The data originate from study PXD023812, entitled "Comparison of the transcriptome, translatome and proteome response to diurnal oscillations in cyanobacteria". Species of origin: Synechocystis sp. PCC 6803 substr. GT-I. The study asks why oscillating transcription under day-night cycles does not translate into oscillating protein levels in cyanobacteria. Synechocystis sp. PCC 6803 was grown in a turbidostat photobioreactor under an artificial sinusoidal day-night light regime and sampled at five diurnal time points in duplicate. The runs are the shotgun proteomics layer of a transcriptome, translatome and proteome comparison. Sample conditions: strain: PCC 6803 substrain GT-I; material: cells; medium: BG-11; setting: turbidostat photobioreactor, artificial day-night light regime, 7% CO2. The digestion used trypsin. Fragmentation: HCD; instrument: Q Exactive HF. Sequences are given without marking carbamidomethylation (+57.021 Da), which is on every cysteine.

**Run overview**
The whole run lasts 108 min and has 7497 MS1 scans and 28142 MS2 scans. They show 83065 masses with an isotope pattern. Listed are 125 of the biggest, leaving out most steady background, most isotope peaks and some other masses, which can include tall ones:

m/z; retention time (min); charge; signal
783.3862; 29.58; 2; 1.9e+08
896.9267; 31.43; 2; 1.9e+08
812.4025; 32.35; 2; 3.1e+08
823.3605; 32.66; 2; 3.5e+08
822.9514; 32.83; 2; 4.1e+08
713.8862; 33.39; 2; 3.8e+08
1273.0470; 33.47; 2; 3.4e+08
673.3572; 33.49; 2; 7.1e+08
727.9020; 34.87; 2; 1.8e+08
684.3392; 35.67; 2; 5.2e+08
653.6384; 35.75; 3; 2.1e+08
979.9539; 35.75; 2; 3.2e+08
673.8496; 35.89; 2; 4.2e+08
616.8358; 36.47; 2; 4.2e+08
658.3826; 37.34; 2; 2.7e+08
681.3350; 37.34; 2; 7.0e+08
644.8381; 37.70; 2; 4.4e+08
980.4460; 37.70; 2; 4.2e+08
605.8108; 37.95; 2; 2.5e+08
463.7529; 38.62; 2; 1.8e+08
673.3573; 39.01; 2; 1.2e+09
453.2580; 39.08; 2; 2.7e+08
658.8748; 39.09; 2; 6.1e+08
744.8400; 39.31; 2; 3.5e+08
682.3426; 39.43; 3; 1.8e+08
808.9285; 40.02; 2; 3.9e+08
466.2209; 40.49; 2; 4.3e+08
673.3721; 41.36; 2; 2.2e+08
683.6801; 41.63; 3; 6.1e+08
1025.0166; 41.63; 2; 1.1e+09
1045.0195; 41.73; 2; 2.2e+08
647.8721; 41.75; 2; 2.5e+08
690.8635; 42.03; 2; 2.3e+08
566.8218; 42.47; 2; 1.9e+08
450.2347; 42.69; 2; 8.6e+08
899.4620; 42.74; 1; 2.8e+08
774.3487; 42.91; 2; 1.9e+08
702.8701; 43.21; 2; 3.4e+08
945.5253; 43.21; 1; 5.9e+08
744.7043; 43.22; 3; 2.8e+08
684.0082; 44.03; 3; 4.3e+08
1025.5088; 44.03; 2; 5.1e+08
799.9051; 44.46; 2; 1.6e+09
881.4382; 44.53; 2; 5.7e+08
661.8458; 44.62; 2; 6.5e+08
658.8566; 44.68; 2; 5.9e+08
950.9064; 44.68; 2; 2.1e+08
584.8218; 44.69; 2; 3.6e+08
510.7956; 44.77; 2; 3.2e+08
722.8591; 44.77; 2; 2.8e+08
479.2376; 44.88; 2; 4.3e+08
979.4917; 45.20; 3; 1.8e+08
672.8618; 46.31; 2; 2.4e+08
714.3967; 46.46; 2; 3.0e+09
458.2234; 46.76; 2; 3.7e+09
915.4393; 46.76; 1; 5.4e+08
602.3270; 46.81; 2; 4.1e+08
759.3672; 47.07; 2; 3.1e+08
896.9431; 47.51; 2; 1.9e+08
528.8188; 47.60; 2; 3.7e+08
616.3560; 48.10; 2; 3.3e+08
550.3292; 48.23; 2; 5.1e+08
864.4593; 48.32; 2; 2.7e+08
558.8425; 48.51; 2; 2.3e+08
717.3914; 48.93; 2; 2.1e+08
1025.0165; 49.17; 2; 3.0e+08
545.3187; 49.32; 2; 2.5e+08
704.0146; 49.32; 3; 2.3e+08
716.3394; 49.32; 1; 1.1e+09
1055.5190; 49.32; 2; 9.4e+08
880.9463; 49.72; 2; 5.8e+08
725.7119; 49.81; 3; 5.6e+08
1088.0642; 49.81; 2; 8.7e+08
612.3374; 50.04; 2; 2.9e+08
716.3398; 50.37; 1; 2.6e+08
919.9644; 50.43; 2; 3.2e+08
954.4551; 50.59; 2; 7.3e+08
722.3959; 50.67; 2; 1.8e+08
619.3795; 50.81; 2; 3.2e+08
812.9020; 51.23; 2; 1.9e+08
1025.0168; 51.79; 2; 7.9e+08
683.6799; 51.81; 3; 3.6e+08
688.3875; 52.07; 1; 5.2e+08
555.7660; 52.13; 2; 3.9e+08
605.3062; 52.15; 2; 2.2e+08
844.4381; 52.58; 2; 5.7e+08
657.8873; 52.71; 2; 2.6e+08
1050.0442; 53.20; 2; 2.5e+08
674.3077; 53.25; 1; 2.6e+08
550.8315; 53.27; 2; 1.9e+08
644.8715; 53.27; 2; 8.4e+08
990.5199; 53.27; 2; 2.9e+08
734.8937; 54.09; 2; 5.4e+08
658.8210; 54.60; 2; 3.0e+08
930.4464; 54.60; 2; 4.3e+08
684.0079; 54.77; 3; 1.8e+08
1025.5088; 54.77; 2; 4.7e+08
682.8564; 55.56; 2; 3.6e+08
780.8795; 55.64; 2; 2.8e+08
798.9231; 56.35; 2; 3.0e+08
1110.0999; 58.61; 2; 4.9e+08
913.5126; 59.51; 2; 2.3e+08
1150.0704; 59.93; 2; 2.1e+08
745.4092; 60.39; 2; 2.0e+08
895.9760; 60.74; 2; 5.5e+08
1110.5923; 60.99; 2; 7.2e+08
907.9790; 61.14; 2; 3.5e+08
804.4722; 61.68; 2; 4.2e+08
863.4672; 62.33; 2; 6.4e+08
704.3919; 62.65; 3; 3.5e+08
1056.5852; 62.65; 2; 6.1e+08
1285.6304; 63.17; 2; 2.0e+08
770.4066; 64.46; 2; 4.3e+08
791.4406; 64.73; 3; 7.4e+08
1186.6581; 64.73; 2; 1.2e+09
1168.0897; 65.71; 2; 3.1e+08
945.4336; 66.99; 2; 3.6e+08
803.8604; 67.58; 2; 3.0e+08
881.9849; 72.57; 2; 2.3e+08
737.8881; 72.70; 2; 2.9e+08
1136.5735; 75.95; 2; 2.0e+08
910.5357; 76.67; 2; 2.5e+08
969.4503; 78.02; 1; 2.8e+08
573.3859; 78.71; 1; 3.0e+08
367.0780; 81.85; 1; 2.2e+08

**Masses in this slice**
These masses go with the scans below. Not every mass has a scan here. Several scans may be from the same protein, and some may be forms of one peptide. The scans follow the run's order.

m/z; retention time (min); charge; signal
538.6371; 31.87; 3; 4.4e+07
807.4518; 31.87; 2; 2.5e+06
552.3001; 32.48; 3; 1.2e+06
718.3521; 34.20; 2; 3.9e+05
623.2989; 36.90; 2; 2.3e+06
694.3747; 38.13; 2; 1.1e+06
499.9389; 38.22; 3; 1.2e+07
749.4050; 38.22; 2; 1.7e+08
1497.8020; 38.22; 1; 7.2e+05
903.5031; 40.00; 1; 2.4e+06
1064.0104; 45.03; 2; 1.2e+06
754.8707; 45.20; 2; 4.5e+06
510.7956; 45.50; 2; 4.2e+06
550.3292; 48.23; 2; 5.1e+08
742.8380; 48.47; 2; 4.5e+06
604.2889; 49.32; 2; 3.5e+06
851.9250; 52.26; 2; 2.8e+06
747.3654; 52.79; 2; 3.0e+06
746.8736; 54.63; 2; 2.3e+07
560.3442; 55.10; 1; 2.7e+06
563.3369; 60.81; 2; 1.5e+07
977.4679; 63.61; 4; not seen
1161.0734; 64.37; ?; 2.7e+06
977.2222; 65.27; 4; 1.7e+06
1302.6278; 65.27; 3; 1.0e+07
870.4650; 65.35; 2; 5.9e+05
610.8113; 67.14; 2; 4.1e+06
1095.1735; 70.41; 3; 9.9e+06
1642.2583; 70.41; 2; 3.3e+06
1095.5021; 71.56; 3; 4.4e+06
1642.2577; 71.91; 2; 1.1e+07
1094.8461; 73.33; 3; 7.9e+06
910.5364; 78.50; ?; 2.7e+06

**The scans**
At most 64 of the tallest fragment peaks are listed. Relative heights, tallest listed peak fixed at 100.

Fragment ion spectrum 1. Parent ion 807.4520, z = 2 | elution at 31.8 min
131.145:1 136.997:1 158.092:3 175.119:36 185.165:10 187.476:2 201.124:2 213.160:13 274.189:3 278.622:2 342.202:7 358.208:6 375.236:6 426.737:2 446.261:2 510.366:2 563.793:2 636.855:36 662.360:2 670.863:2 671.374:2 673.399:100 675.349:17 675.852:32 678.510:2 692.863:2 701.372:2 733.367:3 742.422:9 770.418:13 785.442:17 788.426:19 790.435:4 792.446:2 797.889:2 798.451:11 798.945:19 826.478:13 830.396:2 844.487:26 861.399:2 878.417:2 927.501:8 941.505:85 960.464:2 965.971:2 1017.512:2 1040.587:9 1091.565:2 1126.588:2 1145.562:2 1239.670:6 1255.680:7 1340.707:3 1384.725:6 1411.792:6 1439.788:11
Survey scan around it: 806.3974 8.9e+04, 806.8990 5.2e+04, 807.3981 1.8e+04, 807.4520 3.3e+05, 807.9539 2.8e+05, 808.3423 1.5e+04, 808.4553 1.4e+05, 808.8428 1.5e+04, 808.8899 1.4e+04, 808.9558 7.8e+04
Peaks accounted for:
158.092,y1-NH3
175.119,y1
185.165,a2
201.124,int TV
213.160,b2
274.189,y2
342.202,b3
358.208,y3-NH3
375.236,y3
563.793,b10²⁺
636.855,y11²⁺
670.863,b12²⁺
673.399,y6
692.863,y12-NH3²⁺
701.372,y12²⁺
770.418,y7-H2O
788.426,y7
798.451,p-H2O²⁺
798.945,p-NH3²⁺
826.478,b7
927.501,y8-NH3
941.505,b8
1040.587,y9-NH3
1126.588,b10
1239.670,b11
1255.680,y11-NH3
1340.707,b12
1384.725,y12-NH3
1411.792,a13
1439.788,b13
Top hit: VLESQLRN(+0.98)GQITVR (99%)
Protein: Phycobilisome rod-core linker polypeptide CpcG (cpcG, P73093)

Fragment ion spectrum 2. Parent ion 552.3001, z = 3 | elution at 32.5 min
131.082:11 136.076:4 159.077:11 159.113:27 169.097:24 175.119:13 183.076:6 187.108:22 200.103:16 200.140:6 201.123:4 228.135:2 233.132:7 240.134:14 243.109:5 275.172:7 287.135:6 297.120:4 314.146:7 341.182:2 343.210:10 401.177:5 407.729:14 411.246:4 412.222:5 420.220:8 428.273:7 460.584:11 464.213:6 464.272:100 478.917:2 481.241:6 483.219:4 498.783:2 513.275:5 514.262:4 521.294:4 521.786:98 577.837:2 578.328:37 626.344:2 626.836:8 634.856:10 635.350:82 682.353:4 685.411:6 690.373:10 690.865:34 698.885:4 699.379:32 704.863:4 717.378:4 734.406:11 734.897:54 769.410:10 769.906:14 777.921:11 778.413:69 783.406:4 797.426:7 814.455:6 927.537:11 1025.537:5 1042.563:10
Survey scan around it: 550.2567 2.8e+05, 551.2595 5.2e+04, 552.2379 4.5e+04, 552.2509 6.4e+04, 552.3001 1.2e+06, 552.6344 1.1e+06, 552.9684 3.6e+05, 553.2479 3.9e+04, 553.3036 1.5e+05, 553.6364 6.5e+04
Peaks accounted for:
131.082,int SA-CO
159.077,int SA
159.113,a2
169.097,b2-H2O
175.119,y1
187.108,b2
200.103,int AQ
200.140,int NI-CO
228.135,int NI
240.134,b3-H2O
243.109,int QN
287.135,int SAQ
314.146,int AQN
343.210,y6²⁺
401.177,int SAQN
407.729,y7²⁺
411.246,y3-NH3
428.273,y3
464.272,y8²⁺
483.219,b5-NH3
513.275,y9-NH3²⁺
521.786,y9²⁺
578.328,y10²⁺
626.344,y11-H2O²⁺
626.836,y11-NH3²⁺
635.350,y11²⁺
685.411,y6
690.373,y12-H2O²⁺
690.865,y12-NH3²⁺
699.379,y12²⁺
734.897,y13²⁺
769.410,y14-H2O²⁺
769.906,y14-NH3²⁺
778.413,y14²⁺
797.426,y7-NH3
814.455,y7
927.537,y8
1025.537,y9-NH3
1042.563,y9
Top hit: VSAQNIN(+0.98)IEASVPRR (99%)
Protein: Phycobilisome rod-core linker polypeptide CpcG (cpcG, P73093)

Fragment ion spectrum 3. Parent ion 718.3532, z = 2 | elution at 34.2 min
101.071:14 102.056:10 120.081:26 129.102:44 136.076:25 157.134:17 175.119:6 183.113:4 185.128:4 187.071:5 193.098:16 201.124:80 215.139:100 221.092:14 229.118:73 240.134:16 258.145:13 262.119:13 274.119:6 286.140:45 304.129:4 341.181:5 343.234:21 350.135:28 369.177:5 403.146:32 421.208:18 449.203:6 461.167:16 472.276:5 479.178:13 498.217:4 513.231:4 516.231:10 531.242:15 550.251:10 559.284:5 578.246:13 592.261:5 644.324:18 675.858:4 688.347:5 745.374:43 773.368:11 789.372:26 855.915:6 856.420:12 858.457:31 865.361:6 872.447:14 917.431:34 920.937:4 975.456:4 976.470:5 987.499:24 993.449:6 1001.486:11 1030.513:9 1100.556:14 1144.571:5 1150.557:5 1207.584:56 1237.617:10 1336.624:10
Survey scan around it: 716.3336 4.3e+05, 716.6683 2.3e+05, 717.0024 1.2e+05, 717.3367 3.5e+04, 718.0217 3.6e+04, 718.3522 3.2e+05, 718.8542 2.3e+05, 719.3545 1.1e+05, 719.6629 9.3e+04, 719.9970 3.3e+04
Peaks accounted for:
102.056,imm(E)
136.076,imm(Y)
187.071,int EG
193.098,int GY-CO
201.124,a2
215.139,y2
221.092,int GY
229.118,b2
258.145,a3
286.140,b3
343.234,y3
350.135,int EGY
403.146,int GSEE
421.208,a4
449.203,b4
472.276,y4
479.178,int EGYE
550.251,a5
578.246,b5
688.347,y6
745.374,y7
858.457,y8
987.499,y9
1150.557,y10
1207.584,y11
1336.624,y12
Top hit: VEGYEIGSEEKPV (99%)
Protein: Phycobilisome rod-core linker polypeptide CpcG (cpcG, P73093)

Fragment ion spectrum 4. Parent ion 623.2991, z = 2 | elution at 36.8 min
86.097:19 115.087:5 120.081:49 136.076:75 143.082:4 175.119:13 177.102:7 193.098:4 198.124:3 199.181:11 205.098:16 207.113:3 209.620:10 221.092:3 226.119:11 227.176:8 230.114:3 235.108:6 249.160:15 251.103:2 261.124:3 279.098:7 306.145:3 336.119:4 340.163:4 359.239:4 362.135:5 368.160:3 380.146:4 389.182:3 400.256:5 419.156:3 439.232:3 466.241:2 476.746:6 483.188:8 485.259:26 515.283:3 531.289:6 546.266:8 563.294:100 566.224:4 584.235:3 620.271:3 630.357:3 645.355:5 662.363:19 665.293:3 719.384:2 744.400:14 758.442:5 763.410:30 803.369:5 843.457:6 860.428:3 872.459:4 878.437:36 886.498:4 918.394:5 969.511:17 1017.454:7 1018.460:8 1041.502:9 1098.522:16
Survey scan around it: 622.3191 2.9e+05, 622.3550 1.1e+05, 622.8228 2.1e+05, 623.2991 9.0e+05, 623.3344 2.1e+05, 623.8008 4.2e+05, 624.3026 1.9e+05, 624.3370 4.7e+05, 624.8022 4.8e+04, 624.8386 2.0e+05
Peaks accounted for:
120.081,imm(F)
136.076,imm(Y)
175.119,y1
177.102,a2
193.098,int GY-CO
205.098,b2
221.092,int GY
251.103,int YD-CO
261.124,int PY
279.098,int YD
336.119,int GYD
340.163,a3
362.135,int YDT-H2O
368.160,b3
380.146,int YDT
389.182,int PYQ
466.241,y3
483.188,b4
546.266,y4-NH3
563.294,y4
566.224,b5-H2O
584.235,b5
662.363,y5
665.293,b6-H2O
763.410,y6
860.428,y7-H2O
878.437,y7
1041.502,y8
1098.522,y9
Top hit: FGYDTVPYQR (99%)
Protein: Phycobilisome rod-core linker polypeptide CpcG (cpcG, P73093) (or a close relative)

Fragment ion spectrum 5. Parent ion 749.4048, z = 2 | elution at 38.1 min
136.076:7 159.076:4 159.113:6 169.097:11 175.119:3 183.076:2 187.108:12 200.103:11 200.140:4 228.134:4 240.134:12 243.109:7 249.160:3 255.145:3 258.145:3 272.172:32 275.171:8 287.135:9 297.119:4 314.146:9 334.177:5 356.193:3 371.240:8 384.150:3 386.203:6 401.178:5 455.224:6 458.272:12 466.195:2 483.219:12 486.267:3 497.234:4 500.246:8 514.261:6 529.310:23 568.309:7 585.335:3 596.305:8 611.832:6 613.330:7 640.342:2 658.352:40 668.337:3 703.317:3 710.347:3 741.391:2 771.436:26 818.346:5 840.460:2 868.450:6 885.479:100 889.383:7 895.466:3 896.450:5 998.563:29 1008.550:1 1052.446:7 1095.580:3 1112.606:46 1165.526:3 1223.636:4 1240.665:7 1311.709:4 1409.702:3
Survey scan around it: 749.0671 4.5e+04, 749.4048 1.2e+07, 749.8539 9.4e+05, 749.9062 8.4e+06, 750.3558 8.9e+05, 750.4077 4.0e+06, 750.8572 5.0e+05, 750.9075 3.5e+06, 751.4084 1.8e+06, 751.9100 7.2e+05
Relative to scan 2, this peptide measures about 157.08 Da lighter. Shared peaks include scan 2's b2 and y1. Moved by the same mass: that scan's y9 to 885.479 (y8 here).
Peaks accounted for:
159.076,int SA
159.113,a2
169.097,b2-H2O
175.119,y1
187.108,b2
200.103,int AQ
200.140,int NI-CO
228.134,int NI
240.134,b3-H2O
243.109,int QN
255.145,y2-NH3
258.145,b3
272.172,y2
287.135,int SAQ
314.146,int AQN
356.193,int QNI
371.240,y3
386.203,b4
401.178,int SAQN
458.272,y4
483.219,b5-NH3
500.246,b5
529.310,y5
585.335,a6
596.305,b6-NH3
611.832,y11-H2O²⁺
613.330,b6
640.342,y6-H2O
658.352,y6
710.347,b7-NH3
771.436,y7
840.460,b8
868.450,y8-NH3
885.479,y8
998.563,y9
1095.580,y10-NH3
1112.606,y10
1223.636,y11-NH3
1240.665,y11
1311.709,y12
Top hit: VSAQNINIEASVPR (99%)
Protein: Phycobilisome rod-core linker polypeptide CpcG (cpcG, P73093)

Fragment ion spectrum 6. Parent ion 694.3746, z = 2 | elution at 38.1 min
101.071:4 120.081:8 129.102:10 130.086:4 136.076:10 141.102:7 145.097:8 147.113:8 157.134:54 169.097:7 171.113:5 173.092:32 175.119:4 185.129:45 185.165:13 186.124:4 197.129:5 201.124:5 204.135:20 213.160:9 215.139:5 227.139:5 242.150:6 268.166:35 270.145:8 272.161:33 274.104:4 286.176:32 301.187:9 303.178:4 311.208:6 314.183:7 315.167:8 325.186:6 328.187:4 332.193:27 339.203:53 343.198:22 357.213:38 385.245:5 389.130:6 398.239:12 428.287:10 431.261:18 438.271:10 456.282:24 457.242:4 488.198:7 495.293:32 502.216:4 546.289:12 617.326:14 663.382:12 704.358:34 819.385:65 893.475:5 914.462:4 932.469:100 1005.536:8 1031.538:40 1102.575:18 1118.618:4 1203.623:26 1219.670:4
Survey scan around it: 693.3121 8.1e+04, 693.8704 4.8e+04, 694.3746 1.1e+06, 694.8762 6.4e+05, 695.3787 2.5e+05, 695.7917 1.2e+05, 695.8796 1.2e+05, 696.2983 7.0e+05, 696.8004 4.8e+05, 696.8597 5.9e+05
Peaks accounted for:
129.102,y1-H2O
130.086,y1-NH3
141.102,a2
147.113,y1
169.097,b2
186.124,y2-H2O
204.135,y2
242.150,a3
270.145,b3
301.187,y3
332.193,y7²⁺
398.239,y4
495.293,y5
663.382,y7
893.475,b9
1005.536,y10
1118.618,y11
1219.670,y12
Top hit: APTLNDLPAPPPGK (90%)
Protein: Slr1065 protein (slr1065, P72901)

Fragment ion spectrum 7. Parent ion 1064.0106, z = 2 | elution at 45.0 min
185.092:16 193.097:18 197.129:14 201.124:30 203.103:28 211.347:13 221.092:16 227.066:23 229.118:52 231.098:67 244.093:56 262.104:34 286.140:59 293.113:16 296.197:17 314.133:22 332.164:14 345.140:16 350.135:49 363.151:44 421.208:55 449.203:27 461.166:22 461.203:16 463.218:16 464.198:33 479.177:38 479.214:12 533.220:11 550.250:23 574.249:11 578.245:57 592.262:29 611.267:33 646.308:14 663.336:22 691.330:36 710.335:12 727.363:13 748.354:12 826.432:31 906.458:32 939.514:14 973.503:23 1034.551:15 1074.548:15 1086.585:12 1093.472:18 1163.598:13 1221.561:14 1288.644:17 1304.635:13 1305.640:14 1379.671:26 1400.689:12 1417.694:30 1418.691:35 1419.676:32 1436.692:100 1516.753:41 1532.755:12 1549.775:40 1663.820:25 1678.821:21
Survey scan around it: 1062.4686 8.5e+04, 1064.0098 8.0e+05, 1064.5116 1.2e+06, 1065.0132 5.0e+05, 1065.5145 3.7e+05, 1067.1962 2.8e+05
Relative to scan 3, the neutral mass is about 691.31 Da heavier. Recurring here: scan 3's b2, b3, b4 and b5. Moved by the same mass: scan 3's y2 to 906.458 (y8 here), y3 to 1034.551 (y9 here), y4 to 1163.598 (y10 here), y6 to 1379.671 (y12 here), y7 to 1436.692 (y13 here).
Peaks accounted for:
185.092,int TT-H2O
193.097,int GY-CO
197.129,int PV
201.124,a2
203.103,int TT
221.092,int GY
229.118,b2
231.098,int TE
244.093,y2-H2O
262.104,y2
286.140,b3
293.113,int YE
296.197,int PVV
345.140,y3-H2O
350.135,int EGY
363.151,y3
421.208,a4
449.203,b4
463.218,int GYEI
464.198,y4
479.177,int EGYE
479.214,int FTTE
550.250,a5
578.245,b5
611.267,y5
663.336,a6
691.330,b6
710.335,y6
748.354,b7
906.458,y8
1034.551,y9
1093.472,b10
1163.598,y10
1221.561,b11
1379.671,y12
1417.694,b13
1418.691,y13-H2O
1419.676,y13-NH3
1436.692,y13
1516.753,b14
1532.755,y14-NH3
1549.775,y14
1663.820,b15
1678.821,y15
Top hit: VEGYEIGSEEKPVVFTTEN (99%)
Protein: Phycobilisome rod-core linker polypeptide CpcG (cpcG, P73093)

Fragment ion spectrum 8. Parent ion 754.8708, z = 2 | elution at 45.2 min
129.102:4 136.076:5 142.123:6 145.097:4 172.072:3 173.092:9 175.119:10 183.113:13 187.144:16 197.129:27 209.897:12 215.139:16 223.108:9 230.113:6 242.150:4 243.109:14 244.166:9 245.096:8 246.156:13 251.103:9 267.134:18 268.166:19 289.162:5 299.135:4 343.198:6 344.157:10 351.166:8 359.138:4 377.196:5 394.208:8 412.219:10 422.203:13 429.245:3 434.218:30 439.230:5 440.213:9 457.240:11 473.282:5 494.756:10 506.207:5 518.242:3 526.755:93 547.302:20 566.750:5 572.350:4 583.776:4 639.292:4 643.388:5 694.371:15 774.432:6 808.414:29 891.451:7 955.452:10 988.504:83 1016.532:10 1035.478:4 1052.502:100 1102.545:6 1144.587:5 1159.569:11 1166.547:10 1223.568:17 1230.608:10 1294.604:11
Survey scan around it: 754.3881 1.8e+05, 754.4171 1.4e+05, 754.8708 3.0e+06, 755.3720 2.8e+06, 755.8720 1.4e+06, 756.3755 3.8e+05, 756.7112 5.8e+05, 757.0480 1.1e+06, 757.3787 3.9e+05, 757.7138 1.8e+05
Peaks accounted for:
145.097,int TA-CO
172.072,int GN
173.092,int TA
175.119,y1
187.144,a2
197.129,b2-H2O
215.139,b2
230.113,int TAG
243.109,int AGN
245.096,int PM(+15.99)
246.156,y2
268.166,b3-H2O
343.198,b4
344.157,int TAGN
359.138,int NPM(+15.99)
377.196,y3
429.245,a5
434.218,y4
439.230,b5-H2O
440.213,b5-NH3
457.240,b5
494.756,y9-CH4SO²⁺
506.207,int PM(+15.99)NF
518.242,y9-NH3²⁺
526.755,y9²⁺
547.302,y5
583.776,y10²⁺
639.292,y12-NH3²⁺
694.371,y6
808.414,y7
891.451,y8-CH4SO
955.452,y8
988.504,y9-CH4SO
1035.478,y9-NH3
1052.502,y9
1102.545,y10-CH4SO
1159.569,y11-CH4SO
1166.547,y10
1223.568,y11
1230.608,y12-CH4SO
1294.604,y12
Top hit: LTAGNPM(+15.99)NFLGMAR (99%)
Protein: Phycobilisome rod-core linker polypeptide CpcG (cpcG, P73093)
Apparently also in the isolation window: SYLQNQMAVALGGR (2+, m/z 754.39): b2 251.103, y3 289.162, y5 473.282, y6 572.350, y7 643.388, y8 774.432, y10 1016.532, y11 1144.587

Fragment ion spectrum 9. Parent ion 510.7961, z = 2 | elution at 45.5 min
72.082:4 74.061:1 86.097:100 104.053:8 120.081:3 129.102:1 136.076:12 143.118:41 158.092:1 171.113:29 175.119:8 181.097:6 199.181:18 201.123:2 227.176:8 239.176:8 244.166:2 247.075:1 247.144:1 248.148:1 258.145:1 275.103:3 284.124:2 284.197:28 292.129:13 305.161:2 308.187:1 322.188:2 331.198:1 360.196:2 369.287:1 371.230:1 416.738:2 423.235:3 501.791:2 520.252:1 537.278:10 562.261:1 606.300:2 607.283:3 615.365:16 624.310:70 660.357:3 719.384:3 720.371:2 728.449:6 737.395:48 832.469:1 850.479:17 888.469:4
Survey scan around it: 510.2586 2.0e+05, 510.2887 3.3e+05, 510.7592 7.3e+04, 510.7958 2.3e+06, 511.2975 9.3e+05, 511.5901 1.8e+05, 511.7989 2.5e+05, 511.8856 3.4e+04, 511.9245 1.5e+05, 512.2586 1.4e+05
Peaks accounted for:
74.061,imm(T)
86.097,imm(L/I)
120.081,imm(F)
143.118,a2
158.092,y1-NH3
171.113,b2
175.119,y1
199.181,int LL-CO
201.123,int LS
227.176,int LL
284.197,b3
305.161,y2-NH3
322.188,y2
360.196,y6-H2O²⁺
416.738,y7-H2O²⁺
423.235,y3
501.791,p-H2O²⁺
520.252,y4-NH3
537.278,y4
606.300,y5-H2O
607.283,y5-NH3
624.310,y5
719.384,y6-H2O
720.371,y6-NH3
737.395,y6
832.469,y7-H2O
850.479,y7
Top hit: GLLLSNTFR (99%)
Protein: Phycobilisome rod-core linker polypeptide CpcG (cpcG, P73093)

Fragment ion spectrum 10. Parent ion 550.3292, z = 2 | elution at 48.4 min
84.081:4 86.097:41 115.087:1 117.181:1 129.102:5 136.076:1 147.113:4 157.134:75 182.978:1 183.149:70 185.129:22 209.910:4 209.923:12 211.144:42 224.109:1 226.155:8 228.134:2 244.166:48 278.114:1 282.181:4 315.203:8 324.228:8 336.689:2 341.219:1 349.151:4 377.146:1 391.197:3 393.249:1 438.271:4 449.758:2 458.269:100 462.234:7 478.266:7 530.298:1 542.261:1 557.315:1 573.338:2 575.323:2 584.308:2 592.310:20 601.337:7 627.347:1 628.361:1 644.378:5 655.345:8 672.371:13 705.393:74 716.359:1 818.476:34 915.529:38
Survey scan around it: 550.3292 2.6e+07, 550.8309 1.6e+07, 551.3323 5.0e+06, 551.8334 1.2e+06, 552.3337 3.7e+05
Peaks accounted for:
84.081,imm(K-NH3)
86.097,imm(L/I)
129.102,y1-H2O
136.076,imm(Y)
147.113,y1
157.134,a2
183.149,int LP-CO
185.129,b2
211.144,int LP
226.155,y2-H2O
228.134,int LN
244.166,y2
278.114,int NY
282.181,b3
315.203,y3
324.228,int LPL
341.219,int LLN
349.151,int NYA
391.197,int LNY
438.271,int PLLN
449.758,y8-NH3²⁺
458.269,y8²⁺
462.234,int LNYA
478.266,y4
592.310,y5
601.337,int PLLNY
672.371,int PLLNYA
705.393,y6
818.476,y7
915.529,y8
Top hit: ALPLLNYAPK (99%)
Protein: Phycobilisome rod-core linker polypeptide CpcG (cpcG, P73093)

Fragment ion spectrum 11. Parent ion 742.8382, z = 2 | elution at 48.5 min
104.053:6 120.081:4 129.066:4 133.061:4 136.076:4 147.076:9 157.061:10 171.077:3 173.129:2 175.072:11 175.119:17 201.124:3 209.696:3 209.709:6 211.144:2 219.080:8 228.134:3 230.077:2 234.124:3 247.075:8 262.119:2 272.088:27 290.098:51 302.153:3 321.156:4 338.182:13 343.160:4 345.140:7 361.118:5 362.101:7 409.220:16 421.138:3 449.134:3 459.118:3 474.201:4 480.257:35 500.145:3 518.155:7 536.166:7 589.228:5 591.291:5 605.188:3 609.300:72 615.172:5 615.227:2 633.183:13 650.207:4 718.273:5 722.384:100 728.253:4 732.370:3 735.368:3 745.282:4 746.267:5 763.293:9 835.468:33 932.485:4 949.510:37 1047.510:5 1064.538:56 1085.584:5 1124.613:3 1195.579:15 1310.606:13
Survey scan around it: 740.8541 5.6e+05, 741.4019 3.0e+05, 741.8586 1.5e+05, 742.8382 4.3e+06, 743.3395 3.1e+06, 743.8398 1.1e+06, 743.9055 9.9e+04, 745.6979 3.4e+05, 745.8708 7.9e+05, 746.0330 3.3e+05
Peaks accounted for:
104.053,imm(M)
136.076,imm(Y)
147.076,a2
157.061,b2-H2O
175.072,b2
175.119,y1
219.080,int DM-CO
228.134,int NL
230.077,int DN
247.075,int DM
272.088,b3-H2O
290.098,b3
321.156,y2-NH3
338.182,y2
343.160,int DNL
361.118,int MDN
362.101,int DMD
409.220,y3
421.138,b4
449.134,int SDMD
474.201,int MDNL
480.257,y4
518.155,b5-H2O
536.166,b5
591.291,y5-H2O
609.300,y5
633.183,b6-NH3
650.207,b6
722.384,y6
745.282,b7-H2O
746.267,b7-NH3
763.293,b7
835.468,y7
932.485,y8-NH3
949.510,y8
1047.510,y9-NH3
1064.538,y9
1195.579,y10
1310.606,y11
Top hit: SSDMDNLIEAAYR (99%)
Protein: Phycobilisome rod-core linker polypeptide CpcG (cpcG, P73093)

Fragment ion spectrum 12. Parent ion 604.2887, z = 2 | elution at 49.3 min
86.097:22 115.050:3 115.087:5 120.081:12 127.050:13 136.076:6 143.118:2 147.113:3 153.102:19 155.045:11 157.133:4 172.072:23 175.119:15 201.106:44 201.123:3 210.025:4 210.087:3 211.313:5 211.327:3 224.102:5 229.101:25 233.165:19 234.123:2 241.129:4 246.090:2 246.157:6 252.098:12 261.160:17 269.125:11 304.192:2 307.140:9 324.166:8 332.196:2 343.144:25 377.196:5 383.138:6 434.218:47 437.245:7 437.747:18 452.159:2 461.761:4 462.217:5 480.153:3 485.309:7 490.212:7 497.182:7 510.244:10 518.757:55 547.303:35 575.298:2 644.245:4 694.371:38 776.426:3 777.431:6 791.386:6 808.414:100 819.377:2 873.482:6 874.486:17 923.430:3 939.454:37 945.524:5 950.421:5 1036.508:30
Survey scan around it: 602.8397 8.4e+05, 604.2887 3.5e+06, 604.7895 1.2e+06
Against scan 8, this peptide measures about 301.16 Da lighter. The peaks in common include scan 8's y1, y2, y3, y4, y5, y6 and y7.
Peaks accounted for:
86.097,imm(L/I)
120.081,imm(F)
155.045,b2-NH3
172.072,b2
175.119,y1
201.106,int PM-CO
229.101,int PM
233.165,int FL-CO
241.129,a3
246.090,int MN
246.157,y2
252.098,b3-NH3
261.160,int FL
269.125,b3
343.144,int NPM
377.196,y3
383.138,b4-NH3
434.218,y4
490.212,int PMNF
497.182,b5-NH3
510.244,y9-NH3²⁺
518.757,y9²⁺
547.303,y5
644.245,b6-NH3
694.371,y6
791.386,y7-NH3
808.414,y7
939.454,y8
1036.508,y9
Top hit: GNPMNFLGMAR (99%)
Protein: Phycobilisome rod-core linker polypeptide CpcG (cpcG, P73093)

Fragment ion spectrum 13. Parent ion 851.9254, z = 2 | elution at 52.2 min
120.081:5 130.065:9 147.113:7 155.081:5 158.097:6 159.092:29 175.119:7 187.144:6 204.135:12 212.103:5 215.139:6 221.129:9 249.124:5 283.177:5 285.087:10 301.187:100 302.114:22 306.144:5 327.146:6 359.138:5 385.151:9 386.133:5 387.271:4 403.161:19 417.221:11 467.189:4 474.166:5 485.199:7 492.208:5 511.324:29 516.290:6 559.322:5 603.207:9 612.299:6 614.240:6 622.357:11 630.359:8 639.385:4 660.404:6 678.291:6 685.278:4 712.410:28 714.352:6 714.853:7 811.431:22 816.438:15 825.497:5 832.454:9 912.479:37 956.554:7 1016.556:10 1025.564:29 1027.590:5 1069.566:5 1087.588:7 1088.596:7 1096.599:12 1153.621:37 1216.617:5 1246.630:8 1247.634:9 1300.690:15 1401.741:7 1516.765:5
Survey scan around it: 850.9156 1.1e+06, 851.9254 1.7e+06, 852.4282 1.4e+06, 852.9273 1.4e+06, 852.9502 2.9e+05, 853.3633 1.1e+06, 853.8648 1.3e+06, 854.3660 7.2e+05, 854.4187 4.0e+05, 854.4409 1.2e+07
Peaks accounted for:
120.081,imm(F)
147.113,y1
155.081,int PG
159.092,imm(W)
187.144,int LT-CO
204.135,y2
215.139,int LT
221.129,int TF-CO
249.124,int TF
283.177,y3-H2O
301.187,y3
302.114,b2
306.144,int TFG
385.151,b3-H2O
403.161,b3
511.324,y5
622.357,y6-NH3
639.385,y6
678.291,b6
811.431,y8
912.479,y9
1025.564,y10
1096.599,y11
1153.621,y12
1300.690,y13
1401.741,y14
1516.765,y15
Top hit: WDTFGALTGDQPLPGK (99%)
Protein: prolycopene isomerase (sll0033, Q55455)

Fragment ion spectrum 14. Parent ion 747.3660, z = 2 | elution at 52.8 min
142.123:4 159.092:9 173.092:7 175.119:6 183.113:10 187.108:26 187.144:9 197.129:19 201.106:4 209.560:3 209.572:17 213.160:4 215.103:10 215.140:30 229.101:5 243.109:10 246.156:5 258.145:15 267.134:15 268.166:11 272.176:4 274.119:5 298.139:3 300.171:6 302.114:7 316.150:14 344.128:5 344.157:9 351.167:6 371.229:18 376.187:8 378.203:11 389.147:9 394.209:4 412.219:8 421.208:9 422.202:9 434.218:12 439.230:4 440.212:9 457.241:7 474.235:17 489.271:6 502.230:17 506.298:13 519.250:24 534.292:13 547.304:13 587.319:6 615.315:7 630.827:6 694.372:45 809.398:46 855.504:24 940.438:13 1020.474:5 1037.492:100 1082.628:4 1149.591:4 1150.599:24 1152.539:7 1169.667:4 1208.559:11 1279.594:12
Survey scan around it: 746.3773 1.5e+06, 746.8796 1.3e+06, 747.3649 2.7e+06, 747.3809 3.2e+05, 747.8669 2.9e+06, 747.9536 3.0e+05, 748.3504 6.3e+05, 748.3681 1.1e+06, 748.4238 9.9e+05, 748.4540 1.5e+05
Against scan 8, the neutral mass is about 15.01 Da lighter. Shared peaks include that scan's b2, b5, y1, y2, y4, y5 and y6. Moved by the same mass, divided by the ion's charge: that scan's y8 to 940.438, y9 to 1037.492, y9²⁺ to 519.250, y11 to 1208.559, y12 to 1279.594.
Peaks accounted for:
173.092,int TA
175.119,y1
187.144,a2
197.129,b2-H2O
201.106,int PM-CO
215.140,b2
229.101,int PM
243.109,int AGN
246.156,y2
268.166,b3-H2O
344.128,int PMN(+0.98)
344.157,int TAGN
376.187,int N(+0.98)FL
434.218,y4
439.230,b5-H2O
440.212,b5-NH3
457.241,b5
519.250,y9²⁺
547.304,y5
694.372,y6
809.398,y7
940.438,y8
1020.474,y9-NH3
1037.492,y9
1208.559,y11
1279.594,y12
Top hit: LTAGNPMN(+0.98)FLGMAR (99%)
Protein: Phycobilisome rod-core linker polypeptide CpcG (cpcG, P73093)

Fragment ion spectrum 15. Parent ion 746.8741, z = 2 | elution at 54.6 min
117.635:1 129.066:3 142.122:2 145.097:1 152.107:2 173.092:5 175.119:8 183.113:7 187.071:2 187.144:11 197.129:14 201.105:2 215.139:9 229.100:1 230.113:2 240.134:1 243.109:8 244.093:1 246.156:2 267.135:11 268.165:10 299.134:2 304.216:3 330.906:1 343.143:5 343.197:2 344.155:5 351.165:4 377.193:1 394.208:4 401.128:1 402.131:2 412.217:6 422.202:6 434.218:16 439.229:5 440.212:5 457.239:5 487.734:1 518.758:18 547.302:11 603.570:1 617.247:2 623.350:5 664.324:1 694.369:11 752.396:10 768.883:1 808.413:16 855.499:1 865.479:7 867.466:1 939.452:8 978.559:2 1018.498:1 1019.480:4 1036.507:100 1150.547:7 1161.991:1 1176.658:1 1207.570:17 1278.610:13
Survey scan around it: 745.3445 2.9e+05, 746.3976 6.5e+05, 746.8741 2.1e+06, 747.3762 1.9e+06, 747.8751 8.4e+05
Against scan 14, the neutral mass is about 0.98 Da lighter. Recurring here: that scan's b2, b5, y1, y2, y4, y5 and y6. Shifted by that mass, divided by the ion's charge: scan 14's y7 to 808.413, y8 to 939.452, y9 to 1036.507, y9²⁺ to 518.758, y11 to 1207.570.
Peaks accounted for:
145.097,int TA-CO
173.092,int TA
175.119,y1
187.144,a2
197.129,b2-H2O
201.105,int PM-CO
215.139,b2
229.100,int PM
230.113,int TAG
243.109,int AGN
246.156,y2
268.165,b3-H2O
343.143,int NPM
343.197,b4
344.155,int TAGN
377.193,y3
434.218,y4
439.229,b5-H2O
440.212,b5-NH3
457.239,b5
518.758,y9²⁺
547.302,y5
694.369,y6
808.413,y7
939.452,y8
1019.480,y9-NH3
1036.507,y9
1150.547,y10
1207.570,y11
1278.610,y12
Top hit: LTAGNPMNFLGMAR (99%)
Protein: Phycobilisome rod-core linker polypeptide CpcG (cpcG, P73093)
Apparently also in the isolation window: AGEGPTLIEALTYR (2+, m/z 745.90): b2 129.066, y5 623.350, y6 752.396, y7 865.479, y8 978.559, y10 1176.658

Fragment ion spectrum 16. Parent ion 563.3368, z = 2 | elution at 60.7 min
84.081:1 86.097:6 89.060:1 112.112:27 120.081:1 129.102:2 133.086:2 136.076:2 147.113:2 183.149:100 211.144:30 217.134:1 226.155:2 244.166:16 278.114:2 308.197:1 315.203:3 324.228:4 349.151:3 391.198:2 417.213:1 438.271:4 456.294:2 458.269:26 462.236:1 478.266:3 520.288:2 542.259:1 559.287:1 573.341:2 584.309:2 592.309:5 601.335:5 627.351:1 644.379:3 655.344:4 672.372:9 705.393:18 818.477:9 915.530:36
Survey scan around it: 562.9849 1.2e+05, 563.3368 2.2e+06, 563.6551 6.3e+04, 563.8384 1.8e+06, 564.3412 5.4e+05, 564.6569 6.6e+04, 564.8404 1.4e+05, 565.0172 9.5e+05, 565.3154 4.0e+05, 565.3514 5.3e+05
Against scan 10, this peptide measures about 26.02 Da heavier. Shared peaks include that scan's y2, y3, y4, y5, y6, y7, y8 and y8²⁺. Shifted by that mass: that scan's b2 to 211.144, b3 to 308.197.
Peaks accounted for:
84.081,imm(K-NH3)
86.097,imm(L/I)
129.102,y1-H2O
136.076,imm(Y)
147.113,y1
183.149,a2
211.144,b2
226.155,y2-H2O
244.166,y2
278.114,int NY
308.197,b3
315.203,y3
324.228,int LPL
349.151,int NYA
391.198,int LNY
438.271,int PLLN
458.269,y8²⁺
462.236,int LNYA
478.266,y4
592.309,y5
601.335,int PLLNY
672.372,int PLLNYA
705.393,y6
818.477,y7
915.530,y8
Top hit: (+26.02)-ALPLLNYAPK (80%); else none of these (20%)
Protein: Phycobilisome rod-core linker polypeptide CpcG (cpcG, P73093), if the peptide is right

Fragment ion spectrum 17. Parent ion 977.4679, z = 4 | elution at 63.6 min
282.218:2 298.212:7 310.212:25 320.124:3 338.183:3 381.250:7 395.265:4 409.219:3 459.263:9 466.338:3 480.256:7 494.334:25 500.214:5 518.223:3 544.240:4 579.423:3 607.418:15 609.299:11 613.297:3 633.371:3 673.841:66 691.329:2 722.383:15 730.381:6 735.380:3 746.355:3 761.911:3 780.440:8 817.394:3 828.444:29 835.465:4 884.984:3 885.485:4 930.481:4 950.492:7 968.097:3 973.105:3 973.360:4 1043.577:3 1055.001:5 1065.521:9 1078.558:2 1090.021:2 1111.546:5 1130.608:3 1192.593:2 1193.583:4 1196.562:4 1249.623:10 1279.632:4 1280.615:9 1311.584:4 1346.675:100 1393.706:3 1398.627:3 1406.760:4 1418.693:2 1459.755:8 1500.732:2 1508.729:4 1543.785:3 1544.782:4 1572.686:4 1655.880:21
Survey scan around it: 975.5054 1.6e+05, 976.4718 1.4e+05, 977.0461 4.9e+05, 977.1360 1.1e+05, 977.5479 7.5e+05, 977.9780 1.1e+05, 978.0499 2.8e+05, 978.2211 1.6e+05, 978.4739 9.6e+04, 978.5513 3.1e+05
Against scan 11, this peptide measures about 2422.18 Da heavier. Shared peaks include that scan's y2, y3, y4, y5, y6 and y7.
Peaks accounted for:
338.183,y2
409.219,y3
480.256,y4
609.299,y5
691.329,b6
722.383,y6
835.465,y7
950.492,y8
1055.001,b19²⁺
1065.521,y9
1111.546,b20²⁺
1196.562,y10
1311.584,y11
1398.627,y12
1572.686,y14
Top hit: VEGYEIGSEEKPVVFTTENILSSSDMDN(+0.98)LIEAAYR (90%)
Protein: Phycobilisome rod-core linker polypeptide CpcG (cpcG, P73093)

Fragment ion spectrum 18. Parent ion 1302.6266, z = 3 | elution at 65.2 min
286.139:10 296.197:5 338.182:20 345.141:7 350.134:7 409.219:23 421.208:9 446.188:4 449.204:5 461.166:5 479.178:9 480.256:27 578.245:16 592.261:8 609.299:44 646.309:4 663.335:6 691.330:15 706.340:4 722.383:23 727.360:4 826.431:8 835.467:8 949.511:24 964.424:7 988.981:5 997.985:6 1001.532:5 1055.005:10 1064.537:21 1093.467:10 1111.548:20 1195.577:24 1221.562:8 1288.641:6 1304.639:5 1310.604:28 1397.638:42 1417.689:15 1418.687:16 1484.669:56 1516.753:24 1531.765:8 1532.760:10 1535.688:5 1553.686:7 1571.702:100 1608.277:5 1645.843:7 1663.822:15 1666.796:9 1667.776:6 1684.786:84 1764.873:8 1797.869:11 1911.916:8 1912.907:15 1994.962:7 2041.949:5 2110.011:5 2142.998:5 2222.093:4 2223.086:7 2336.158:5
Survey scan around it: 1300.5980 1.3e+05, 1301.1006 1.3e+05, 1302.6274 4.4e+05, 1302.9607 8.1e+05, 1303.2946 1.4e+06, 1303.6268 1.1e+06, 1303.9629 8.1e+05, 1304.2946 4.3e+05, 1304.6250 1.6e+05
Against scan 17, the neutral mass is about 0.98 Da lighter. Recurring here: scan 17's b19²⁺, b20²⁺, y2, y3, y4, y5, y6 and y7. Shifted by that mass: scan 17's y8 to 949.511, y9 to 1064.537, y10 to 1195.577, y11 to 1310.604, y12 to 1397.638.
Peaks accounted for:
286.139,b3
296.197,int PVV
338.182,y2
345.141,int TEN
350.134,int EGY
409.219,y3
421.208,a4
446.188,int TTEN
449.204,b4
479.178,int EGYE
480.256,y4
578.245,b5
609.299,y5
663.335,a6
691.330,b6
722.383,y6
835.467,y7
949.511,y8
964.424,b9
988.981,b18-H2O²⁺
997.985,b18²⁺
1055.005,b19²⁺
1064.537,y9
1093.467,b10
1111.548,b20²⁺
1195.577,y10
1221.562,b11
1310.604,y11
1397.638,y12
1417.689,b13
1418.687,b13 M+1
1484.669,y13
1516.753,b14
1553.686,y14-H2O
1571.702,y14
1608.277,y29²⁺
1663.822,b15
1684.786,y15
1764.873,b16
1797.869,y16
1911.916,y17
1912.907,y17 M+1
1994.962,b18
2222.093,b20
2223.086,b20 M+1
Top hit: VEGYEIGSEEKPVVFTTENILSSSDMDNLIEAAYR (99%)
Protein: Phycobilisome rod-core linker polypeptide CpcG (cpcG, P73093)

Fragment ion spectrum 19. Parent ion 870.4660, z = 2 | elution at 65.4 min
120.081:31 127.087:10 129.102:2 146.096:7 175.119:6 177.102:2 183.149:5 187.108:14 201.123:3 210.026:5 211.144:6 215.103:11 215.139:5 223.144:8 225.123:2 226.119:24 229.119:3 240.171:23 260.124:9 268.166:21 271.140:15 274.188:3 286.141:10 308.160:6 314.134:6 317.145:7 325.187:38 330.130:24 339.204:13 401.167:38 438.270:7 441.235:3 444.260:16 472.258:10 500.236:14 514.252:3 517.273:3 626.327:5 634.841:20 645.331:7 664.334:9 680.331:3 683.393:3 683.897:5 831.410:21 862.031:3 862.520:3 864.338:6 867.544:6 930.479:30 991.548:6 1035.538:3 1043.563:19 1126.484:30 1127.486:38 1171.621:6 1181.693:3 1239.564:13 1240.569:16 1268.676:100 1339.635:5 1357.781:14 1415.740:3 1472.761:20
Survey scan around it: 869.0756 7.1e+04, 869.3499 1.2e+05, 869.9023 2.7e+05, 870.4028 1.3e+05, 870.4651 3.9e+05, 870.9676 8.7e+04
Peaks accounted for:
120.081,imm(F)
127.087,a1
175.119,y1
201.123,int EV-CO
226.119,int PQ
229.119,int EV
240.171,a2
268.166,b2
274.188,y2
308.160,b3-NH3
325.187,b3
339.204,int PQI
438.270,int PQIV
444.260,a4
472.258,b4
517.273,y4
626.327,y10-NH3²⁺
634.841,y10²⁺
645.331,y5
831.410,y6
930.479,y7
1043.563,y8
1171.621,y9
1268.676,y10
1415.740,y11
1472.761,y12
Top hit: (+26.02)-QLGFPQIVWQNEVR (90%)
Protein: Phycobilisome rod-core linker polypeptide CpcG (cpcG, P73093)

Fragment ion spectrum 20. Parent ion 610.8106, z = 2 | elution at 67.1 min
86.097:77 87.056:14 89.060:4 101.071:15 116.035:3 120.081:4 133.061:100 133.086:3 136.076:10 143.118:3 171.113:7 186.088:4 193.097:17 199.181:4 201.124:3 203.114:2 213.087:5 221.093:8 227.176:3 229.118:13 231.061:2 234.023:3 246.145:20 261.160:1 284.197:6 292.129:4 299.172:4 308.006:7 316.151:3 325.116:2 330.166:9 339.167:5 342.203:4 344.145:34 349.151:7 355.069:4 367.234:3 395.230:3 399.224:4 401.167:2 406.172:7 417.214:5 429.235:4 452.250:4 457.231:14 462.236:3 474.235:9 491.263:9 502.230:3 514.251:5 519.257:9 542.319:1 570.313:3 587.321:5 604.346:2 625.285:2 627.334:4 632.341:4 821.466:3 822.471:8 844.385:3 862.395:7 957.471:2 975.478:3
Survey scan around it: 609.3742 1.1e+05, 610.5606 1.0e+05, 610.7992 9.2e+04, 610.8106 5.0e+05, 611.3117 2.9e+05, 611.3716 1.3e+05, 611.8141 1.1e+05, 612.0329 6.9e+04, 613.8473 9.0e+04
Peaks accounted for:
86.097,imm(L/I)
87.056,imm(N)
101.071,imm(Q)
116.035,y1-NH3
133.061,y1
136.076,imm(Y)
143.118,int GL-CO
171.113,int GL
186.088,int QG
193.097,a2
199.181,int LI-CO
221.093,b2
227.176,int LI
229.118,y2-NH3
231.061,int DD
246.145,y2
284.197,int GLI
292.129,int YQ
299.172,int QGL
342.203,y3-NH3
344.145,int IDD
349.151,b3
399.224,int GLID
406.172,b4
457.231,y4-NH3
462.236,int YQGL
491.263,a5
502.230,b5-NH3
519.257,b5
604.346,a6
632.341,b6
844.385,b8-H2O
862.395,b8
957.471,b9-H2O
975.478,b9
Top hit: GYQGLIDDLLN (99%)
Protein: Phycobilisome rod-core linker polypeptide CpcG (cpcG, P73093)

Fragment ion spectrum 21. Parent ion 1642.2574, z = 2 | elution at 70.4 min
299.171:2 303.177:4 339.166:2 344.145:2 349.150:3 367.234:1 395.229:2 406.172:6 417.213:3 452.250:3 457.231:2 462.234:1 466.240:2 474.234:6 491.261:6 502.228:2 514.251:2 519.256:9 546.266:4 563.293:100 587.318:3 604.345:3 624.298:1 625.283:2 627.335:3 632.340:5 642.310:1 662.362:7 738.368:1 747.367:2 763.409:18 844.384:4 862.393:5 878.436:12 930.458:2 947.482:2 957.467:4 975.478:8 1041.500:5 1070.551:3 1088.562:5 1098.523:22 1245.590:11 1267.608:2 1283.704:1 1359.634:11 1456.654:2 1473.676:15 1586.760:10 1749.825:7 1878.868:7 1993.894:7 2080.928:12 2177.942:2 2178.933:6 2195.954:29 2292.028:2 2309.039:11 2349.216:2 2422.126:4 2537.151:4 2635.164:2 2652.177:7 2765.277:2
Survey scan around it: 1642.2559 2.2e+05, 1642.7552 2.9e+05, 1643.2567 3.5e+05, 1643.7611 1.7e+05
Relative to scan 4, this peptide measures about 2037.92 Da heavier. The peaks in common include scan 4's y3, y4, y5, y6, y7, y8 and y9.
Peaks accounted for:
299.171,int QGL
303.177,y2
344.145,int IDD
349.150,b3
406.172,b4
457.231,int LIDD
462.234,int YQGL
466.240,y3
491.261,a5
502.228,b5-NH3
519.256,b5
546.266,y4-NH3
563.293,y4
604.345,a6
632.340,b6
662.362,y5
747.367,b7
763.409,y6
844.384,b8-H2O
862.393,b8
878.436,y7
947.482,a9
957.467,b9-H2O
975.478,b9
1041.500,y8
1070.551,b10-H2O
1088.562,b10
1098.523,y9
1245.590,y10
1359.634,y11
1456.654,y12-NH3
1473.676,y12
1586.760,y13
1749.825,y14
1878.868,y15
1993.894,y16
2080.928,y17
2177.942,y18-H2O
2178.933,y18-NH3
2195.954,y18
2292.028,y19-NH3
2309.039,y19
2422.126,y20
2537.151,y21
2635.164,y22-NH3
2652.177,y22
2765.277,y23
Top hit: GYQGLIDDLLN(+0.98)SDEYLNNFGYDTVPYQR (99%)
Protein: Phycobilisome rod-core linker polypeptide CpcG (cpcG, P73093)

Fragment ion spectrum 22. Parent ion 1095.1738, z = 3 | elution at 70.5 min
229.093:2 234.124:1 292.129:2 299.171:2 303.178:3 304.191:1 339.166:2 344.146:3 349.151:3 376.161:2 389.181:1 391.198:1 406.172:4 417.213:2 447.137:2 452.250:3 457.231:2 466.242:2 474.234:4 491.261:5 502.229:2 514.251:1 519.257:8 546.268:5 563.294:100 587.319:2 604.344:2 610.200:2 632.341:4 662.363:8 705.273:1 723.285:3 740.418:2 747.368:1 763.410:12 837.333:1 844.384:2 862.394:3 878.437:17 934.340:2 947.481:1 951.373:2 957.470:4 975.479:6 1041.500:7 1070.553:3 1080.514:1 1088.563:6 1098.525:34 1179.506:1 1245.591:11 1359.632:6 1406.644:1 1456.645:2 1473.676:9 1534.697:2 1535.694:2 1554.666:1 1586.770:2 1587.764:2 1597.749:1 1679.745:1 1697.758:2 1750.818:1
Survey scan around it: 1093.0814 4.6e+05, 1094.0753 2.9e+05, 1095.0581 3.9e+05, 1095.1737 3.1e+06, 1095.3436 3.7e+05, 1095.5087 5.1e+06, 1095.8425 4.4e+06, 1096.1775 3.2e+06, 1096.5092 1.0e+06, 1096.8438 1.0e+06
The same neutral mass as scan 21, in a different charge state and at about the same time. Shared peaks include that scan's y6, y7, y8, y9, y10, y11, y12 and y13.
Peaks accounted for:
229.093,int NN
292.129,int YQ
299.171,int QGL
303.178,y2
344.146,int IDD
349.151,b3
376.161,int NNF
389.181,int PYQ
391.198,int YLN
406.172,b4
447.137,int N(+0.98)SDE
457.231,int LIDD
466.242,y3
491.261,a5
502.229,b5-NH3
519.257,b5
546.268,y4-NH3
563.294,y4
604.344,a6
632.341,b6
662.363,y5
747.368,b7
763.410,y6
844.384,b8-H2O
862.394,b8
878.437,y7
947.481,a9
957.470,b9-H2O
975.479,b9
1041.500,y8
1070.553,b10-H2O
1080.514,y9-H2O
1088.563,b10
1098.525,y9
1245.591,y10
1359.632,y11
1456.645,y12-NH3
1473.676,y12
1534.697,b14
1535.694,b14 M+1
1586.770,y13
1587.764,y13 M+1
1679.745,b15-H2O
1697.758,b15
Top hit: GYQGLIDDLLN(+0.98)SDEYLNNFGYDTVPYQR (90%)
Protein: Phycobilisome rod-core linker polypeptide CpcG (cpcG, P73093)

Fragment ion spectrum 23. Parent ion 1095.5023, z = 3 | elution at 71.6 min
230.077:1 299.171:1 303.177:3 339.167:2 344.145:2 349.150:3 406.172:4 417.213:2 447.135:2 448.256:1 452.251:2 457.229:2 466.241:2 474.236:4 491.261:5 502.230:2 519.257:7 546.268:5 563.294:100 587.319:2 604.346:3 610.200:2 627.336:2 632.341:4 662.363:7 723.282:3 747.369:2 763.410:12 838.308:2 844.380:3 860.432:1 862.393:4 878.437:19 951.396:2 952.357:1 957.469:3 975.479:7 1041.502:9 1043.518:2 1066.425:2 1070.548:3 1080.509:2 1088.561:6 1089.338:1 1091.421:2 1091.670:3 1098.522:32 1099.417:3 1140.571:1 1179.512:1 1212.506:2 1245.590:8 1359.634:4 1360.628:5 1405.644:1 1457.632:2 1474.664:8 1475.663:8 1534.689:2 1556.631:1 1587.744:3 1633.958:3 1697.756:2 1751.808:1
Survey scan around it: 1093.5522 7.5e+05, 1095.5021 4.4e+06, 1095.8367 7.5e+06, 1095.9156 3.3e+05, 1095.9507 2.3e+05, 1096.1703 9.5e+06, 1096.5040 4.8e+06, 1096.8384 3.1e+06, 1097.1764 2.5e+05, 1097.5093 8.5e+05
Compared with scan 21, the neutral mass is about 0.98 Da heavier. Shared peaks include scan 21's y4, y5, y6, y7, y8, y9, y10 and y11. Shifted by that mass: that scan's y12 to 1474.664, y13 to 1587.744.
Peaks accounted for:
230.077,int N(+0.98)N
299.171,int QGL
303.177,y2
344.145,int IDD
349.150,b3
406.172,b4
447.135,int N(+0.98)SDE
457.229,int LIDD
466.241,y3
491.261,a5
502.230,b5-NH3
519.257,b5
546.268,y4-NH3
563.294,y4
604.346,a6
632.341,b6
662.363,y5
747.369,b7
763.410,y6
844.380,b8-H2O
860.432,y7-H2O
862.393,b8
878.437,y7
957.469,b9-H2O
975.479,b9
1041.502,y8
1070.548,b10-H2O
1080.509,y9-H2O
1088.561,b10
1098.522,y9
1245.590,y10
1359.634,y11
1360.628,y11 M+1
1405.644,b13
1457.632,y12-NH3
1474.664,y12
1475.663,y12 M+1
1534.689,b14
1587.744,y13
1697.756,b15
Top hit: GYQGLIDDLLN(+0.98)SDEYLN(+0.98)NFGYDTVPYQR (70%); else GYQGLIDDLLN(+0.98)SDEYLNN(+0.98)FGYDTVPYQR (25%)
Protein: Phycobilisome rod-core linker polypeptide CpcG (cpcG, P73093)

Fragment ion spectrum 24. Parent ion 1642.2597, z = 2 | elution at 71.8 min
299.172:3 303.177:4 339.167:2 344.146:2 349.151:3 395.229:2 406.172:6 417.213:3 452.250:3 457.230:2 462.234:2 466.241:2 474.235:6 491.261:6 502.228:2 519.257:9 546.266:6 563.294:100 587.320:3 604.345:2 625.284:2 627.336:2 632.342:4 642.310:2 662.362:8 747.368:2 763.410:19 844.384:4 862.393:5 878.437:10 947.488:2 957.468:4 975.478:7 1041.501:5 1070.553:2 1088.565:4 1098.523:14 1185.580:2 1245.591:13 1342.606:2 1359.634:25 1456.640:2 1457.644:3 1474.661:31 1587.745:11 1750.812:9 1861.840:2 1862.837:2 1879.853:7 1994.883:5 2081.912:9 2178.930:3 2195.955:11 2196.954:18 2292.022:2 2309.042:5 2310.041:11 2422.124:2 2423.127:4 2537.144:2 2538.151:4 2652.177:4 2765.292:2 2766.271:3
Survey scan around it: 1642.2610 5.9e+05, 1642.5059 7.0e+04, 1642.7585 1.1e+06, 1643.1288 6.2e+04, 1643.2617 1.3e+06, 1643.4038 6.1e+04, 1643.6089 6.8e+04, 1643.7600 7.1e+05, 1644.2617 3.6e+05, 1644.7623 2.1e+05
The same precursor as scan 21. A modification may sit on another residue here, which would move the fragments between the two sites. Shared peaks include scan 21's y9, y10, y11, y18, y19, y20, y21 and y22.
Peaks accounted for:
299.172,int QGL
303.177,y2
344.146,int IDD
349.151,b3
406.172,b4
457.230,int LIDD
462.234,int YQGL
466.241,y3
491.261,a5
502.228,b5-NH3
519.257,b5
546.266,y4-NH3
563.294,y4
604.345,a6
632.342,b6
662.362,y5
747.368,b7
763.410,y6
844.384,b8-H2O
862.393,b8
878.437,y7
947.488,a9
957.468,b9-H2O
975.478,b9
1041.501,y8
1070.553,b10-H2O
1088.565,b10
1098.523,y9
1185.580,b11-NH3
1245.591,y10
1342.606,y11-NH3
1359.634,y11
1456.640,y12-H2O
1457.644,y12-NH3
1474.661,y12
1587.745,y13
1750.812,y14
1861.840,y15-H2O
1862.837,y15-NH3
1879.853,y15
1994.883,y16
2081.912,y17
2178.930,y18-NH3
2195.955,y18
2196.954,y18 M+1
2292.022,y19-NH3
2309.042,y19
2310.041,y19 M+1
2422.124,y20
2423.127,y20 M+1
2537.144,y21
2538.151,y21 M+1
2652.177,y22
Top hit: GYQGLIDDLLNSDEYLN(+0.98)NFGYDTVPYQR (99%)
Protein: Phycobilisome rod-core linker polypeptide CpcG (cpcG, P73093)

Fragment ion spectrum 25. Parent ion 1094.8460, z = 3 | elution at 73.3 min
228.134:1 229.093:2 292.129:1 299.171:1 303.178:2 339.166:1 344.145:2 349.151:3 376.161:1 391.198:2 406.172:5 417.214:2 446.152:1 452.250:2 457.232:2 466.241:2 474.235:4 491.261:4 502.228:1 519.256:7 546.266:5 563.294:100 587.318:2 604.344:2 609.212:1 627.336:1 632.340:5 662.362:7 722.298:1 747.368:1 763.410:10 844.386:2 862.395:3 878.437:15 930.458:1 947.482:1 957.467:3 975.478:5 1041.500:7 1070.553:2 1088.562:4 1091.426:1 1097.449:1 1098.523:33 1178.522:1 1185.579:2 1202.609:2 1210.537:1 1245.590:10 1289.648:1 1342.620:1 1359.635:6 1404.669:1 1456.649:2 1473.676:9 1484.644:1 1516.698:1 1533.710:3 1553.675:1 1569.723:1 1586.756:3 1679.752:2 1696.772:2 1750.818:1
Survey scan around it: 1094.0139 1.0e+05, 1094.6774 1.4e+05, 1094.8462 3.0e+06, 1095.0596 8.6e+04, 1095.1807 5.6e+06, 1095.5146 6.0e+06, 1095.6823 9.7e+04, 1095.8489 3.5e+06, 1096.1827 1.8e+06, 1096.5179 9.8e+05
Against scan 22, this peptide measures about 0.98 Da lighter. The peaks in common include that scan's y6, y7, y8, y9, y10, y11, y12 and y13. Moved by the same mass: scan 22's b14 to 1533.710, b15 to 1696.772.
Peaks accounted for:
228.134,int LN
229.093,int NN
292.129,int YQ
299.171,int QGL
303.178,y2
344.145,int IDD
349.151,b3
376.161,int NNF
391.198,int YLN
406.172,b4
446.152,int NSDE
457.232,int LIDD
466.241,y3
491.261,a5
502.228,b5-NH3
519.256,b5
546.266,y4-NH3
563.294,y4
604.344,a6
632.340,b6
662.362,y5
747.368,b7
763.410,y6
844.386,b8-H2O
862.395,b8
878.437,y7
947.482,a9
957.467,b9-H2O
975.478,b9
1041.500,y8
1070.553,b10-H2O
1088.562,b10
1098.523,y9
1185.579,b11-NH3
1202.609,b11
1245.590,y10
1289.648,b12
1359.635,y11
1404.669,b13
1456.649,y12-NH3
1473.676,y12
1533.710,b14
1569.723,y13-NH3
1586.756,y13
1679.752,b15-NH3
1696.772,b15
Top hit: GYQGLIDDLLNSDEYLNNFGYDTVPYQR (99%)
Protein: Phycobilisome rod-core linker polypeptide CpcG (cpcG, P73093)

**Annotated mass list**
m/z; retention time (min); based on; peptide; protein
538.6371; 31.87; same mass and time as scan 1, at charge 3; VLESQLRN(+0.98)GQITVR; cpcG
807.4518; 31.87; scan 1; VLESQLRN(+0.98)GQITVR; cpcG
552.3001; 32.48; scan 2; VSAQNIN(+0.98)IEASVPRR; cpcG
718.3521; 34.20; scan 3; VEGYEIGSEEKPV; cpcG
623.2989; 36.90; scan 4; FGYDTVPYQR; cpcG (or a close relative)
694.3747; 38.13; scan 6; APTLNDLPAPPPGK; Slr1065 protein (P72901)
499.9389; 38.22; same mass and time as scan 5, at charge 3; VSAQNINIEASVPR; cpcG
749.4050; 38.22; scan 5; VSAQNINIEASVPR; cpcG
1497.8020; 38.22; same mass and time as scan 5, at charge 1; VSAQNINIEASVPR; cpcG
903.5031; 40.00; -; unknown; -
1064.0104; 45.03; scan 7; VEGYEIGSEEKPVVFTTEN; cpcG
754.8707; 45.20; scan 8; LTAGNPM(+15.99)NFLGMAR; cpcG
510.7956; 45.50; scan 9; GLLLSNTFR; cpcG
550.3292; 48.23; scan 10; ALPLLNYAPK; cpcG
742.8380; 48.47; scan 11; SSDMDNLIEAAYR; cpcG
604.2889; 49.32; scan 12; GNPMNFLGMAR; cpcG
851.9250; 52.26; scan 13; WDTFGALTGDQPLPGK; prolycopene isomerase (Q55455)
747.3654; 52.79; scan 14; LTAGNPMN(+0.98)FLGMAR; cpcG
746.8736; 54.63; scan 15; LTAGNPMNFLGMAR; cpcG
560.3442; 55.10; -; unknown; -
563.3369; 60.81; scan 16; (+26.02)-ALPLLNYAPK (uncertain); cpcG, if the peptide is right
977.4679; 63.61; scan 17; VEGYEIGSEEKPVVFTTENILSSSDMDN(+0.98)LIEAAYR; cpcG
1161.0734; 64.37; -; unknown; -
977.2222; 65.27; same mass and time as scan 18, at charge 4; VEGYEIGSEEKPVVFTTENILSSSDMDNLIEAAYR; cpcG
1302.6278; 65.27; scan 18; VEGYEIGSEEKPVVFTTENILSSSDMDNLIEAAYR; cpcG
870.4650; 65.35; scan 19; (+26.02)-QLGFPQIVWQNEVR; cpcG
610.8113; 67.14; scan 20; GYQGLIDDLLN; cpcG
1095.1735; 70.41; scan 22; GYQGLIDDLLN(+0.98)SDEYLNNFGYDTVPYQR; cpcG
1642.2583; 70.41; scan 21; GYQGLIDDLLN(+0.98)SDEYLNNFGYDTVPYQR; cpcG
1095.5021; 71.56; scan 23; GYQGLIDDLLN(+0.98)SDEYLN(+0.98)NFGYDTVPYQR (site uncertain); cpcG
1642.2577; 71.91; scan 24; GYQGLIDDLLNSDEYLN(+0.98)NFGYDTVPYQR; cpcG
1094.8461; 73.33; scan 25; GYQGLIDDLLNSDEYLNNFGYDTVPYQR; cpcG
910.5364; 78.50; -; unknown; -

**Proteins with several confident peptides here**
- Scans 1, 2, 3, 4, 5, 7, 8, 9, 10, 11, 12, 14, 15, 17, 18, 19, 20, 21, 22, 23, 24 and 25: 15 peptides of Phycobilisome rod-core linker polypeptide CpcG (cpcG, P73093). These scans cover residues 2-11, 17-51, 65-78, 83-91, 133-160, 188-201, 210-223 and 235-249 of its 249 residues. 1 of the peptides could also come from a close relative. Scan 16 may belong here too.